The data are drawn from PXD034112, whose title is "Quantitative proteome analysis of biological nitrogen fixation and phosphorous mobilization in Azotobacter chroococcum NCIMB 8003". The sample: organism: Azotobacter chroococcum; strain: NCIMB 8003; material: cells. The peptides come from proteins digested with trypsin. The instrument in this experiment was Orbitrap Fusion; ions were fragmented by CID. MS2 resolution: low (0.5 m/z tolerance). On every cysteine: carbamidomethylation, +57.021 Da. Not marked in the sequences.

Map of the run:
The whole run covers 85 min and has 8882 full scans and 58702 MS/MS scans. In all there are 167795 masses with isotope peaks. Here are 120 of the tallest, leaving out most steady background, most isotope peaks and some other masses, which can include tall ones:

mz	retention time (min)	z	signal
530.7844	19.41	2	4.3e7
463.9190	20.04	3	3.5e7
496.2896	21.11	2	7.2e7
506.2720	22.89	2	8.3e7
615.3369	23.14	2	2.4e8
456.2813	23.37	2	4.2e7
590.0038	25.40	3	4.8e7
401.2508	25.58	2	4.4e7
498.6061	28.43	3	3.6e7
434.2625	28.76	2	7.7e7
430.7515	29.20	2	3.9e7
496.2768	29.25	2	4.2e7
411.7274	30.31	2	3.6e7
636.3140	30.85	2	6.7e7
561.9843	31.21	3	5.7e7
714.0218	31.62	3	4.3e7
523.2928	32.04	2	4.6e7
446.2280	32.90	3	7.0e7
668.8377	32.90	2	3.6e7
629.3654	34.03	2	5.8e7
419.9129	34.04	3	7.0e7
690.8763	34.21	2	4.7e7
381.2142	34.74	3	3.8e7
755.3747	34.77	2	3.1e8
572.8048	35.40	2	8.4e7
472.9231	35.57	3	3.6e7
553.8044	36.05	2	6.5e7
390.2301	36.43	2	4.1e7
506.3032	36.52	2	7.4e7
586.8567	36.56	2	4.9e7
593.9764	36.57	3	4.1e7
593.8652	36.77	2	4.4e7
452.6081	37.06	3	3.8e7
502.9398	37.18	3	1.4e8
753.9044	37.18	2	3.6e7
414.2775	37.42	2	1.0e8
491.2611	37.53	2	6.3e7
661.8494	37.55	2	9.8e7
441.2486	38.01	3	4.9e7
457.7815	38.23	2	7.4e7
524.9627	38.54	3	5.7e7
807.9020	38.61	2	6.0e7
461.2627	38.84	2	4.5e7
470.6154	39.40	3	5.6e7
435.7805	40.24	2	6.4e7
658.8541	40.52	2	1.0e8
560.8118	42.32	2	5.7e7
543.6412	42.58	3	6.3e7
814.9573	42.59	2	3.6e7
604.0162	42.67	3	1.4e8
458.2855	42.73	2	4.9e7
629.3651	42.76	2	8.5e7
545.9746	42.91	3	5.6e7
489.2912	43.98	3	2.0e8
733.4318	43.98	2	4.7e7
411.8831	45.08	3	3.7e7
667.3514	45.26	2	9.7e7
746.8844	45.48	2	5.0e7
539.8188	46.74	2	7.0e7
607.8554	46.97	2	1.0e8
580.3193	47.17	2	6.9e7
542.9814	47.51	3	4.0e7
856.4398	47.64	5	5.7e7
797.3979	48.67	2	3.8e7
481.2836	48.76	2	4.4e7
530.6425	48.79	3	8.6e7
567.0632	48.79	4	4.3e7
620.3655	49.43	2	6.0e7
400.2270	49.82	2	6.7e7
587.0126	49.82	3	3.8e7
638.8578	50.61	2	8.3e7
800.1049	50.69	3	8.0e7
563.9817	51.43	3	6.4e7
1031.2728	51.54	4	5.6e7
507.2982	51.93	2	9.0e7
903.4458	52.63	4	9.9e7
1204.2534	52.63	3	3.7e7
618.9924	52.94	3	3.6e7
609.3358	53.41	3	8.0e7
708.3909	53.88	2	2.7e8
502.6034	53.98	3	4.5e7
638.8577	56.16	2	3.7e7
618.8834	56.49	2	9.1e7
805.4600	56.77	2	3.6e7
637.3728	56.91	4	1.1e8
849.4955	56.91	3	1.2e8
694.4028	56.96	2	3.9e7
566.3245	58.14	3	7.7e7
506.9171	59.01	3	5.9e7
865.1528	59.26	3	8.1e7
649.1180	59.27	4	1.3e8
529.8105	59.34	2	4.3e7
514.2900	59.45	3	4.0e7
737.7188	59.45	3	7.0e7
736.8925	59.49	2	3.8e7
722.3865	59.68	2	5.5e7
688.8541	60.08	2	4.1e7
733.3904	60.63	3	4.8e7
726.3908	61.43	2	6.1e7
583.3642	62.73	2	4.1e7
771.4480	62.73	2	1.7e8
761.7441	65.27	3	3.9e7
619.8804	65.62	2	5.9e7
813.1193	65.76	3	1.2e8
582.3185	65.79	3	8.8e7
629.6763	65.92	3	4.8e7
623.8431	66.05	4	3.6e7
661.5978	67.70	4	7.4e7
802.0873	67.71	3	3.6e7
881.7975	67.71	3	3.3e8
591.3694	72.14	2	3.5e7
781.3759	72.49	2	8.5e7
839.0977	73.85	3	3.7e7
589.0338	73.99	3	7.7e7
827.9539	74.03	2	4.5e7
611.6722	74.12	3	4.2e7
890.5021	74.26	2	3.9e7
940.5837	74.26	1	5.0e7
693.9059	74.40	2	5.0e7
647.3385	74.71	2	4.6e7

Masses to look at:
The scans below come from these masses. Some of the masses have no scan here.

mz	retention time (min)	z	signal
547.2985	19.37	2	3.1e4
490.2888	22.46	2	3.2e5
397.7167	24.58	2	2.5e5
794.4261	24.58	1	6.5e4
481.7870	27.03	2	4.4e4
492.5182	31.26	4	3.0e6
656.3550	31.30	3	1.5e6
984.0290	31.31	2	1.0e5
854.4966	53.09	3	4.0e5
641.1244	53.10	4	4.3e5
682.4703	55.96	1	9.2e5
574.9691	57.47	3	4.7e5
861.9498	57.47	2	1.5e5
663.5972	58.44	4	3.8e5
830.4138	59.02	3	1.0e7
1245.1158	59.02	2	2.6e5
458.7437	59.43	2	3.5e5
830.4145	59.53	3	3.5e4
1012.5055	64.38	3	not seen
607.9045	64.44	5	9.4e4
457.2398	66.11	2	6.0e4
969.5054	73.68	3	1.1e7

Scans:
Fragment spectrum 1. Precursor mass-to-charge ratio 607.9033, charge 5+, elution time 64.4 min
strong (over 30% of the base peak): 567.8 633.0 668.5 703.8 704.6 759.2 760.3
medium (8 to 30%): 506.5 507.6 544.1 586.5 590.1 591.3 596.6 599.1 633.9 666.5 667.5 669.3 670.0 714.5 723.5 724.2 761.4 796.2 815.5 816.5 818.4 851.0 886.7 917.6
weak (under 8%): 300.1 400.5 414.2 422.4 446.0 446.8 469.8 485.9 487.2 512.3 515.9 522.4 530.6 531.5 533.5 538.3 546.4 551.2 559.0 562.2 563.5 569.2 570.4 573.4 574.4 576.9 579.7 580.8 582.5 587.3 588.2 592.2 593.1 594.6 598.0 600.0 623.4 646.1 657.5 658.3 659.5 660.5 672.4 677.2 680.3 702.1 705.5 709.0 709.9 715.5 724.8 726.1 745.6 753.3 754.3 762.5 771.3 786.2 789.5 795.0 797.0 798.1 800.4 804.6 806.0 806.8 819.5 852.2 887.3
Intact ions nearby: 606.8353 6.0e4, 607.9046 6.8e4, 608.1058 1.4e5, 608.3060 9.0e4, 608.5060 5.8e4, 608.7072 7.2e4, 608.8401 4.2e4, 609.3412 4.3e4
What each peak is:
* 506.5 = b13³⁺
* 507.6 = y14³⁺
* 544.1 = b14³⁺
* 567.8 = b15³⁺ or y10²⁺
* 633.0 = y11²⁺
* 668.5 = y12²⁺
* 703.8 = y13²⁺
* 723.5 = b12²⁺
* 759.2 = b13²⁺
* 796.2 = y15²⁺
* 815.5 = b14²⁺
* 851.0 = b15²⁺
* 886.7 = b16²⁺
Call: LGHTFERCDESIALAAMYTANHFPGVK
Estimated confidence: very likely

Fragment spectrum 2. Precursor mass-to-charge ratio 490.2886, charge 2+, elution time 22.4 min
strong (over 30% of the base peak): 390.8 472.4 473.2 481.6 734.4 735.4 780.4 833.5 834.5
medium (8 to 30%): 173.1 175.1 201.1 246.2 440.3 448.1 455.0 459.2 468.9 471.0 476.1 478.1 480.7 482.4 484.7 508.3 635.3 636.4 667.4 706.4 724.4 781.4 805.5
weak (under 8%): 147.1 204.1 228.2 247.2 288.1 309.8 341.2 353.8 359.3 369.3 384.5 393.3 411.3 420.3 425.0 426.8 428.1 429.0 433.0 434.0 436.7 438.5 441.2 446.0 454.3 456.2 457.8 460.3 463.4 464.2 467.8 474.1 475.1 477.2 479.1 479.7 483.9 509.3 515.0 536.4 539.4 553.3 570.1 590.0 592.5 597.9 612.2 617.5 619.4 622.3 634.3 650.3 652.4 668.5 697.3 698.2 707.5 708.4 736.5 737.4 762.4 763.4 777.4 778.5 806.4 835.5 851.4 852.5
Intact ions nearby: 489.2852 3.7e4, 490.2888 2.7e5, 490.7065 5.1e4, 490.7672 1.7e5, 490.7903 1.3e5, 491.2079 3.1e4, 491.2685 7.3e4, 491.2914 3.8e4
What each peak is:
* 147.1 = y1
* 246.2 = y2
* 454.3 = b4-H2O
* 472.4 = b4
* 481.6 = prec-H2O²⁺
* 508.3 = y4
* 509.3 = y4 M+1
* 619.4 = y5-H2O
* 635.3 = b5
* 636.4 = b5 M+1
* 706.4 = y6-H2O or a6
* 724.4 = y6
* 734.4 = b6
* 735.4 = b6 M+1
* 805.5 = a7
* 833.5 = b7
* 834.5 = b7 M+1
Call: VRSEYVVK
Estimated confidence: very likely

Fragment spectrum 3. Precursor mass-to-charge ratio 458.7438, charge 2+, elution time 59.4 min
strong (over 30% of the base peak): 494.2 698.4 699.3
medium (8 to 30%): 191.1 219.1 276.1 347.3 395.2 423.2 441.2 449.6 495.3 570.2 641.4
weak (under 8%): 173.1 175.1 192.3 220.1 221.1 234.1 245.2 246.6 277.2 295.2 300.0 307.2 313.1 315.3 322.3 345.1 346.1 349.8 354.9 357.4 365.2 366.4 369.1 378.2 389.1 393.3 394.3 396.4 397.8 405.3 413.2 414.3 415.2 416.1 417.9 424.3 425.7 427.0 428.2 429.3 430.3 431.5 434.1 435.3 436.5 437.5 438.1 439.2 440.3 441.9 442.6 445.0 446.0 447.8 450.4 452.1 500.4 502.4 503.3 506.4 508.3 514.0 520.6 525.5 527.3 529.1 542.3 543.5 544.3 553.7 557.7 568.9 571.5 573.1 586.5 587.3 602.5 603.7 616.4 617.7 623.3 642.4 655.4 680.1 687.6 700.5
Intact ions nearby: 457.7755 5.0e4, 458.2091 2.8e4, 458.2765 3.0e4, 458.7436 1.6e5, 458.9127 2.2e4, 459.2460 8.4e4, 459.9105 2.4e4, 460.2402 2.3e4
What each peak is:
* 175.1 = y1
* 191.1 = a2
* 219.1 = b2
* 276.1 = b3 or y2
* 347.3 = y3
* 395.2 = a4
* 423.2 = b4
* 424.3 = b4 M+1
* 449.6 = prec-H2O²⁺
* 494.2 = y4
* 495.3 = y4 M+1
* 542.3 = a5
* 570.2 = b5
* 641.4 = y5
* 642.4 = y5 M+1
* 698.4 = y6
* 699.3 = y6 M+1
Call: AFGFFATR
Estimated confidence: near certain

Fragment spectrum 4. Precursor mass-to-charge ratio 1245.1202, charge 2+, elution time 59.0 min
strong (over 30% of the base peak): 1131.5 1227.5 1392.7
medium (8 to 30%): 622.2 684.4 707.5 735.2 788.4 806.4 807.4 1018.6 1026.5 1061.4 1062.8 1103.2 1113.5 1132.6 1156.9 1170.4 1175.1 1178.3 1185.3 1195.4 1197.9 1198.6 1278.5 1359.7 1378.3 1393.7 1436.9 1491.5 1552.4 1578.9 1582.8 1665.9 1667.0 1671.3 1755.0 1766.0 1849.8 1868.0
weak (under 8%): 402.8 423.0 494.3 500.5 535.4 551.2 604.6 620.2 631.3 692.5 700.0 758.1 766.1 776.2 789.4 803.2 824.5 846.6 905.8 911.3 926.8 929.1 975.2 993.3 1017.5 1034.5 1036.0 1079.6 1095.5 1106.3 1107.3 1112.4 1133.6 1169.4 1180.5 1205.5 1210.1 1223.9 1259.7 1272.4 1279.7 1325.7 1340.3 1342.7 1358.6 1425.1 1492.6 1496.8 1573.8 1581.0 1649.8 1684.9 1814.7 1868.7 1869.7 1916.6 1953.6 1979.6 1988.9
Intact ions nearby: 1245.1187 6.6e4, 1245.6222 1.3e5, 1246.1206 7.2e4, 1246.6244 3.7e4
What each peak is:
* 620.2 = b6-H2O
* 622.2 = y6
* 735.2 = y7
* 788.4 = y8-H2O
* 806.4 = y8
* 807.4 = y8 M+1
* 911.3 = b9
* 1017.5 = y10-NH3
* 1034.5 = y10
* 1062.8 = y21²⁺
* 1079.6 = b11-H2O
* 1113.5 = y11-H2O
* 1131.5 = y11
* 1132.6 = y11 M+1
* 1278.5 = y12
* 1279.7 = y12 M+1
* 1358.6 = b13
* 1392.7 = y13
* 1393.7 = y13 M+1
* 1578.9 = y15
* 1665.9 = y16
* 1667.0 = y16 M+1
* 1849.8 = b18-H2O
* 1868.0 = b18
Call: YSDNGTSVSSVNFPEVALPSHPGK
Estimated confidence: near certain

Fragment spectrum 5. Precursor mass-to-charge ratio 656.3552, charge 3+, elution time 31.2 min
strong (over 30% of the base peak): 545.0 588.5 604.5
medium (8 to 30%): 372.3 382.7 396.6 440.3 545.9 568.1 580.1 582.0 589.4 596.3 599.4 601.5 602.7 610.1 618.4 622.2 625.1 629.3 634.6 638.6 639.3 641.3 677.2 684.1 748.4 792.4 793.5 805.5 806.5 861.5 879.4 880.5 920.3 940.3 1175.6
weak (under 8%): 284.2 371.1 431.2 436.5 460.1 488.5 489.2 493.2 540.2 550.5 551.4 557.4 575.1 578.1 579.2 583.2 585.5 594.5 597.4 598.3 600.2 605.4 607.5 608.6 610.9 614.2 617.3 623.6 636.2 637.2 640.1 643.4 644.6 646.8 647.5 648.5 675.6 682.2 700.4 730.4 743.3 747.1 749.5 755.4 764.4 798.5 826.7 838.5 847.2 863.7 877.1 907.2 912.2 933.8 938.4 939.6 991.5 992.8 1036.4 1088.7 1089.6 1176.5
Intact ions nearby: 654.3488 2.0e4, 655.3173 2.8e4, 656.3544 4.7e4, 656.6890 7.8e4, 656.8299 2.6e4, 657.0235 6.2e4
What each peak is:
* 440.3 = b9²⁺
* 545.0 = y10²⁺
* 582.0 = b11²⁺
* 588.5 = y11²⁺
* 596.3 = b6
* 601.5 = y6 or b12-H2O²⁺
* 684.1 = b13²⁺
* 748.4 = y7
* 749.5 = y7 M+1
* 792.4 = b8
* 793.5 = b8 M+1
* 805.5 = y8
* 861.5 = y16²⁺
* 879.4 = b9
* 991.5 = y9
* 1088.7 = y10
* 1175.6 = y11
* 1176.5 = y11 M+1
Call: TSGGRHPVSPWGFPTKGAK
Estimated confidence: near certain

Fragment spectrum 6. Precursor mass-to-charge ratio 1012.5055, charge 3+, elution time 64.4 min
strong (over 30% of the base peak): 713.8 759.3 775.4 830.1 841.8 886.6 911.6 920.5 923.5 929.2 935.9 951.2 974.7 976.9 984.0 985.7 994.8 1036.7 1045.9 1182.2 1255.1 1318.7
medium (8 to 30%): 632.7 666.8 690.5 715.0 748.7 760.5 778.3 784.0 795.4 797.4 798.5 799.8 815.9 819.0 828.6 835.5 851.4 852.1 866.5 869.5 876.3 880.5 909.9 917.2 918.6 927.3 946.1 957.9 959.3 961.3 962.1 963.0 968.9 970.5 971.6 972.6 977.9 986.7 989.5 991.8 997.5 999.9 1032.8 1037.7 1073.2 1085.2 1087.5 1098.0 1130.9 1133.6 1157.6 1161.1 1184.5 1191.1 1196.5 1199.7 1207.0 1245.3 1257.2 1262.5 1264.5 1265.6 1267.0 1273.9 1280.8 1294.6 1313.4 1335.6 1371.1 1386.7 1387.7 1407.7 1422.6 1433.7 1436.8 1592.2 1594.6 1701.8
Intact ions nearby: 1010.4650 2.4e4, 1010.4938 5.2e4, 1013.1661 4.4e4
What each peak is:
* 666.8 = b11²⁺
* 759.3 = b13²⁺
* 760.5 = y14²⁺
* 851.4 = y8-H2O or b15²⁺
* 869.5 = y8
* 886.6 = b16²⁺
* 970.5 = y9
* 974.7 = y26³⁺
* 1098.0 = y20²⁺
* 1133.6 = y10
* 1245.3 = b22²⁺ or b10
* 1264.5 = y11
* 1265.6 = y11 M+1
* 1318.7 = b23²⁺
* 1335.6 = y12
Call: LGHTFERCDESIALAAMYTANHFPGVK
Estimated confidence: very likely

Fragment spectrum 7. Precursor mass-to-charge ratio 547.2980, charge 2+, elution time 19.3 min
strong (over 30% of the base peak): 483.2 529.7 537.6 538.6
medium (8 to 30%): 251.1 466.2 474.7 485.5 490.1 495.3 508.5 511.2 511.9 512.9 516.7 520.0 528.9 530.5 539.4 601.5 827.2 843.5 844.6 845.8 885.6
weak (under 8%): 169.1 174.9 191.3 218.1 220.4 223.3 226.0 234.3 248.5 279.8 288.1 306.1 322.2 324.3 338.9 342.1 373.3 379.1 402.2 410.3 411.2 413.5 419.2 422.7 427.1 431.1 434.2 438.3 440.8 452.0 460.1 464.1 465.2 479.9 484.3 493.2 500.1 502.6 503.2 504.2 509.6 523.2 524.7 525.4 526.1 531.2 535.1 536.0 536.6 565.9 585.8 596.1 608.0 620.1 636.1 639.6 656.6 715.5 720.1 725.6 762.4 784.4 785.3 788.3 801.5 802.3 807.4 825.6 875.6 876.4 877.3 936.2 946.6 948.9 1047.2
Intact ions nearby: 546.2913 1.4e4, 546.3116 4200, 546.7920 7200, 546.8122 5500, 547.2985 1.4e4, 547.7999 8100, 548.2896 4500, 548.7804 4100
What each peak is:
* 223.3 = a2
* 251.1 = b2
* 493.2 = b4
* 538.6 = prec-H2O²⁺
* 601.5 = y6
* 715.5 = y7
* 825.6 = y8-H2O
* 843.5 = y8
* 844.6 = y8 M+1
Call: HLQNPANATK
Estimated confidence: long shot

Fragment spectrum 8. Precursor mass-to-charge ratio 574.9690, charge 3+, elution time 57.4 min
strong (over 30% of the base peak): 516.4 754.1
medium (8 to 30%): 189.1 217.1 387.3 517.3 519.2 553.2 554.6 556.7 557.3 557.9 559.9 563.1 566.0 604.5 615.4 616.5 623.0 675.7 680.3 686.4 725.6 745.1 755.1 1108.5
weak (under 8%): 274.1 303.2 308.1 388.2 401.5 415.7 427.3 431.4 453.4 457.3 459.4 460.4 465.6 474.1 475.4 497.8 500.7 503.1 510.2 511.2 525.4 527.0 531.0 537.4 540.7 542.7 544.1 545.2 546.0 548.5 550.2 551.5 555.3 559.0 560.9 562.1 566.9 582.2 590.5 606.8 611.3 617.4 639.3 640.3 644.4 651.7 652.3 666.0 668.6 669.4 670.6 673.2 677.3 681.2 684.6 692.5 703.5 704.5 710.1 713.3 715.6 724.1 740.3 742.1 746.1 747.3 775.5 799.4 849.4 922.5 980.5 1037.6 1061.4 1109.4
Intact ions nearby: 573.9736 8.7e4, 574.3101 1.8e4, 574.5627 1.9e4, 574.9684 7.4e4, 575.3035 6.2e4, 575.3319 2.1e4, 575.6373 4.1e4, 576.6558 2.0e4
What each peak is:
* 189.1 = a2
* 217.1 = b2
* 274.1 = y2
* 387.3 = y3
* 388.2 = y3 M+1
* 516.4 = y4
* 517.3 = y4 M+1
* 519.2 = b9²⁺
* 554.6 = b10²⁺
* 604.5 = b11²⁺
* 615.4 = y5
* 616.5 = y5 M+1
* 639.3 = b5
* 680.3 = y12²⁺
* 686.4 = y6
* 725.6 = b13²⁺
* 745.1 = y13-H2O²⁺
* 754.1 = y13²⁺
* 922.5 = b8
* 1037.6 = b9
* 1108.5 = b10
* 1109.4 = b10 M+1
Call: SEFFKPDADAVEIVR
Estimated confidence: near certain

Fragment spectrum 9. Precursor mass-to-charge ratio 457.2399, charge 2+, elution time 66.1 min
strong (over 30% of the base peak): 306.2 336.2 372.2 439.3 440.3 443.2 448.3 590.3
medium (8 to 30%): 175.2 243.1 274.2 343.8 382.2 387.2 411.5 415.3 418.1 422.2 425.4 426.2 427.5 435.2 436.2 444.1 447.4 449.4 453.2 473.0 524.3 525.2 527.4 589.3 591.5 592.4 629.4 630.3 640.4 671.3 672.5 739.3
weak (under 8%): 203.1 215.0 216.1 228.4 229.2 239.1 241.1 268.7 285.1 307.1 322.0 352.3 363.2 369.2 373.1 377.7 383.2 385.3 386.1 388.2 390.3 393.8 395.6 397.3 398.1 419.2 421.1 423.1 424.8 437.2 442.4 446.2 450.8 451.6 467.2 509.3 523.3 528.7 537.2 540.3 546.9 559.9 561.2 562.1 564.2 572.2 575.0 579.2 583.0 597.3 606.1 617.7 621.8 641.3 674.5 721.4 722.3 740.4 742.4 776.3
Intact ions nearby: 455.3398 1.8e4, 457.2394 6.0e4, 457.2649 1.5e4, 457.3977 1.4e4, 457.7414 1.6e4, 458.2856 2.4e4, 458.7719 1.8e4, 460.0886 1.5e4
What each peak is:
* 175.2 = y1
* 243.1 = b2
* 306.2 = y2
* 336.2 = y5²⁺
* 372.2 = b3-H2O
* 373.1 = b3-H2O M+1
* 435.2 = y3-H2O
* 443.2 = b4-H2O
* 444.1 = b4-H2O M+1
* 448.3 = prec-H2O²⁺
* 453.2 = y3
* 524.3 = y4
* 590.3 = b5-H2O
* 591.5 = b5-H2O M+1
* 671.3 = y5
* 721.4 = b6-H2O
* 739.3 = b6
* 740.4 = b6 M+1
Call: ELFAFMR
Estimated confidence: likely

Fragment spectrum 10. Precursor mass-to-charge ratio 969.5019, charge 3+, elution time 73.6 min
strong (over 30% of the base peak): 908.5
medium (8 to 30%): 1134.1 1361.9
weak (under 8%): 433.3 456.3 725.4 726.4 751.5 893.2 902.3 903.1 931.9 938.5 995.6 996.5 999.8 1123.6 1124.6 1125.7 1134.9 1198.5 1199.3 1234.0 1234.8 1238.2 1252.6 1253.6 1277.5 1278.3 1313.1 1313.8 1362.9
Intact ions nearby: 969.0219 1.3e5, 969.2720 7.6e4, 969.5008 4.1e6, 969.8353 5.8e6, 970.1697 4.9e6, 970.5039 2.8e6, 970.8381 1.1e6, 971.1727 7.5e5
What each peak is:
* 725.4 = y6
* 726.4 = y6 M+1
* 995.6 = y9
* 996.5 = y9 M+1
* 1123.6 = y11
* 1124.6 = y11 M+1
* 1134.1 = y22²⁺
* 1198.5 = y23²⁺
* 1234.0 = y24²⁺
* 1234.8 = y12-H2O
* 1277.5 = y25²⁺
Call: NAPASAEPVVSVFKSAVEGAGNVYESAQK
Estimated confidence: very likely

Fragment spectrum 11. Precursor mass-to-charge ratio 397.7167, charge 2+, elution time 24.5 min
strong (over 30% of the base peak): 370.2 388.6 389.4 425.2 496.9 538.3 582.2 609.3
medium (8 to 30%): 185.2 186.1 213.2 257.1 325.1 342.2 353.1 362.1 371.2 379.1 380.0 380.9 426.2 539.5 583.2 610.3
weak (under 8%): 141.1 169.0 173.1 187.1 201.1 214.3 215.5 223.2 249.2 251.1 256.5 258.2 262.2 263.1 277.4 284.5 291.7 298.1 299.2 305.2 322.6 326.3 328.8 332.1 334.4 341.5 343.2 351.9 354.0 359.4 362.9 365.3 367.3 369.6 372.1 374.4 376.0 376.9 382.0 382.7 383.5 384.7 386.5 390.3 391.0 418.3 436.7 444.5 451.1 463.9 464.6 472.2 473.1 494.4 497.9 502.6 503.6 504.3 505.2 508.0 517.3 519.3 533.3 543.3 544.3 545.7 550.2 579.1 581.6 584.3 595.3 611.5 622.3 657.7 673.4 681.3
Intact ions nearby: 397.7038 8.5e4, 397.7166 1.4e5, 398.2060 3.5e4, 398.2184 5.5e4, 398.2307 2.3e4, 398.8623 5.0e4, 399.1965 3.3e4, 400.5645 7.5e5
What each peak is:
* 186.1 = b2
* 257.1 = b3
* 262.2 = y2
* 342.2 = a4
* 353.1 = b4-NH3 or y6-H2O²⁺
* 370.2 = b4
* 371.2 = b4 M+1
* 388.6 = prec-H2O²⁺
* 425.2 = y3
* 426.2 = y3 M+1
* 533.3 = b5
* 538.3 = y4
* 539.5 = y4 M+1
* 609.3 = y5
* 610.3 = y5 M+1
Call: ANAIYSR
Estimated confidence: near certain

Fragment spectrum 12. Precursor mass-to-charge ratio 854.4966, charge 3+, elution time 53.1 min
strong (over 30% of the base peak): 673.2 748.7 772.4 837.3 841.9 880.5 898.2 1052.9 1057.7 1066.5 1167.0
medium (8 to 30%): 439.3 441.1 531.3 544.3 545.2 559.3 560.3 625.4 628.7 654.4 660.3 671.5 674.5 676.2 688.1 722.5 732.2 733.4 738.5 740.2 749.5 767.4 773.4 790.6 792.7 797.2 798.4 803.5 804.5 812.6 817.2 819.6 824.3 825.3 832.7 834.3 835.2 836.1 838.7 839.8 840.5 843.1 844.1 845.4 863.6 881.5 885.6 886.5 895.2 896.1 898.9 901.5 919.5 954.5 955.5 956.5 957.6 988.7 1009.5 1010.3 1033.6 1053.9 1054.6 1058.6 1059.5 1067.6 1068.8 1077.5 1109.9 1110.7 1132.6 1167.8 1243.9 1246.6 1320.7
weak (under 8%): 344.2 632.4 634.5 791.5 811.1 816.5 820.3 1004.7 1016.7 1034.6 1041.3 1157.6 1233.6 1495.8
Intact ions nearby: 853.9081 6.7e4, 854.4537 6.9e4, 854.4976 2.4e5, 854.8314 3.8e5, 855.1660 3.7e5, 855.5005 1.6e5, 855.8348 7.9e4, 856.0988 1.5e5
What each peak is:
* 344.2 = b3
* 544.3 = y5
* 545.2 = y5 M+1
* 654.4 = b6
* 660.3 = b13²⁺
* 671.5 = y13²⁺
* 673.2 = y6
* 748.7 = y15²⁺
* 767.4 = b7
* 772.4 = y7
* 803.5 = b16²⁺
* 841.9 = y17²⁺
* 880.5 = b8
* 881.5 = b8 M+1
* 898.2 = y18²⁺
* 919.5 = b9-H2O
* 954.5 = y19²⁺
* 956.5 = y9
* 1009.5 = b20²⁺
* 1052.9 = y21²⁺
* 1057.7 = y10
* 1058.6 = y10 M+1
* 1066.5 = b10
* 1067.6 = b10 M+1
* 1109.9 = y22²⁺
* 1157.6 = y23-H2O²⁺
* 1167.0 = y23²⁺
* 1495.8 = y15
Call: TKNNPVLIGEPGVGKTAIVEGLAQR
Estimated confidence: near certain

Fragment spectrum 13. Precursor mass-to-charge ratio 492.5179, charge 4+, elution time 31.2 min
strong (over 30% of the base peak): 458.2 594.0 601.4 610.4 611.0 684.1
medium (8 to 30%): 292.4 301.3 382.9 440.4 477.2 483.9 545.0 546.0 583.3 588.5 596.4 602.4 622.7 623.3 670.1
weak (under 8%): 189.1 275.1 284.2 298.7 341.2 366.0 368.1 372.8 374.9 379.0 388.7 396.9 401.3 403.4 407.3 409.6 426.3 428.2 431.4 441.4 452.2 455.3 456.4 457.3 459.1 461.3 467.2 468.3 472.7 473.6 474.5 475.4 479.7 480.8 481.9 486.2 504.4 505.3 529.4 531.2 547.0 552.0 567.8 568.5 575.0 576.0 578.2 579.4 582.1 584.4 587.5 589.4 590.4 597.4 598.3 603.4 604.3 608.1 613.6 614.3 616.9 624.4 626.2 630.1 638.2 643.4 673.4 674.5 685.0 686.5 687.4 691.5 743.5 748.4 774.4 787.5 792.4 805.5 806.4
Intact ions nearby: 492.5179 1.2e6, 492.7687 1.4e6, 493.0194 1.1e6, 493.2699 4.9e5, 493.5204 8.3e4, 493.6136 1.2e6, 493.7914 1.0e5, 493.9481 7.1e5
The same neutral mass as scan 5, in a different charge state and at about the same time. The peaks in common include that scan's b6, b8, b9²⁺, b13²⁺, y8, y10²⁺ and y11²⁺.
What each peak is:
* 189.1 = b2
* 301.3 = y6²⁺
* 440.4 = b9²⁺
* 458.2 = y13³⁺
* 504.4 = y5
* 505.3 = y5 M+1
* 545.0 = y10²⁺
* 583.3 = y6-H2O
* 588.5 = y11²⁺
* 594.0 = y17³⁺
* 596.4 = b6
* 597.4 = b6 M+1
* 601.4 = y6
* 602.4 = y6 M+1
* 610.4 = b12²⁺
* 622.7 = y18³⁺
* 684.1 = b13²⁺
* 792.4 = b8
* 805.5 = y8
Call: TSGGRHPVSPWGFPTKGAK
Estimated confidence: near certain

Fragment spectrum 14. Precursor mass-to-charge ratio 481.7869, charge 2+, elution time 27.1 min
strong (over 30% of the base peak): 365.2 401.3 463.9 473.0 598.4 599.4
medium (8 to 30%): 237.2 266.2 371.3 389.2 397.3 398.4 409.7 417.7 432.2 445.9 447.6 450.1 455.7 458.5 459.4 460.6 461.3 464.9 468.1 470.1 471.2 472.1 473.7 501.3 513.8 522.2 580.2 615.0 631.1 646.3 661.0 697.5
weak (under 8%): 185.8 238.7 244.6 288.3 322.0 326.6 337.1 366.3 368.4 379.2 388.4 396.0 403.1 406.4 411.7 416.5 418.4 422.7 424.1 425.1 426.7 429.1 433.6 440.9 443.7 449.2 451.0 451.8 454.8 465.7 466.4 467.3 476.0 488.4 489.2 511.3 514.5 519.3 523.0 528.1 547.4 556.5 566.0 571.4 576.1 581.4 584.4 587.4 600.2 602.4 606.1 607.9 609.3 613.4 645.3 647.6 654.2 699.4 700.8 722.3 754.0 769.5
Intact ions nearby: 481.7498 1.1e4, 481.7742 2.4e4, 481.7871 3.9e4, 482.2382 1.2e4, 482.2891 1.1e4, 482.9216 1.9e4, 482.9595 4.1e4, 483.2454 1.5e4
What each peak is:
* 266.2 = b3
* 365.2 = b4
* 366.3 = b4 M+1
* 417.7 = y8²⁺
* 473.0 = prec-H2O²⁺
* 501.3 = y5
* 598.4 = y6
* 599.4 = y6 M+1
* 697.5 = y7
* 699.4 = b8-H2O
Call: GAHVPAALAR
Estimated confidence: toss-up

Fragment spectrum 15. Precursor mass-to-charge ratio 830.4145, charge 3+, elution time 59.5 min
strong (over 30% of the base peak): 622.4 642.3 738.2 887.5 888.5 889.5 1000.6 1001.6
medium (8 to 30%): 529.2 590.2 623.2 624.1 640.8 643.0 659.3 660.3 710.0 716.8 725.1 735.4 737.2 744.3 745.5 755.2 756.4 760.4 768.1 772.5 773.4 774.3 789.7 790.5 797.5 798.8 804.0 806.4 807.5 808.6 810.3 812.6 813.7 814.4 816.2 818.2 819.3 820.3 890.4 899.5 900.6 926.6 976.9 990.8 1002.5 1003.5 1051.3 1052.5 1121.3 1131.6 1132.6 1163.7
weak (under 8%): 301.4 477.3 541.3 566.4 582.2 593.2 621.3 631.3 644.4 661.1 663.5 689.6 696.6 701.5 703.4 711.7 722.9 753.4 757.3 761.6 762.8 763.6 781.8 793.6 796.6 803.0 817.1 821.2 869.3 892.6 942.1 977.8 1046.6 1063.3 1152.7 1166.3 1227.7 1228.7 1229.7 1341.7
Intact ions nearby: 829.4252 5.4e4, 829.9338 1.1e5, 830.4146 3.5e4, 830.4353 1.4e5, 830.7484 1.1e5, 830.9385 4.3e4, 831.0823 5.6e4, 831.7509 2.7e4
The same neutral mass as scan 4, at another charge. Shared peaks include that scan's y6, y7 and y11.
What each peak is:
* 566.4 = y11²⁺
* 621.3 = b6-NH3
* 622.4 = y6
* 623.2 = y6 M+1
* 725.1 = b7
* 735.4 = y7
* 806.4 = y8 or b8-H2O
* 887.5 = y9-H2O
* 888.5 = y9-H2O M+1
* 926.6 = y18²⁺
* 976.9 = y19²⁺
* 1131.6 = y11
Call: YSDNGTSVSSVNFPEVALPSHPGK
Estimated confidence: very likely

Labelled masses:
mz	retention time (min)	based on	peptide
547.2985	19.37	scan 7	HLQNPANATK (only a guess)
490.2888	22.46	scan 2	VRSEYVVK
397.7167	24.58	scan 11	ANAIYSR
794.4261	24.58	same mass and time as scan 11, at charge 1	ANAIYSR
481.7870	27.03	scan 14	GAHVPAALAR (uncertain)
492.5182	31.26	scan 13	TSGGRHPVSPWGFPTKGAK
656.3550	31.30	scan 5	TSGGRHPVSPWGFPTKGAK
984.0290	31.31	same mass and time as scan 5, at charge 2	TSGGRHPVSPWGFPTKGAK
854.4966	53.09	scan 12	TKNNPVLIGEPGVGKTAIVEGLAQR
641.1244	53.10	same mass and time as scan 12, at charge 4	TKNNPVLIGEPGVGKTAIVEGLAQR
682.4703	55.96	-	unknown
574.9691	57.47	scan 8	SEFFKPDADAVEIVR
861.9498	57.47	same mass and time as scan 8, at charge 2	SEFFKPDADAVEIVR
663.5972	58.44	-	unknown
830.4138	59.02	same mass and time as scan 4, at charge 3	YSDNGTSVSSVNFPEVALPSHPGK
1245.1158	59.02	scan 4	YSDNGTSVSSVNFPEVALPSHPGK
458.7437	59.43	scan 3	AFGFFATR
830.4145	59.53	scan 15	YSDNGTSVSSVNFPEVALPSHPGK
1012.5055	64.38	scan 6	LGHTFERCDESIALAAMYTANHFPGVK
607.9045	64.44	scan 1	LGHTFERCDESIALAAMYTANHFPGVK
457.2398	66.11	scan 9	ELFAFMR (uncertain)
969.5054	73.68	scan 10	NAPASAEPVVSVFKSAVEGAGNVYESAQK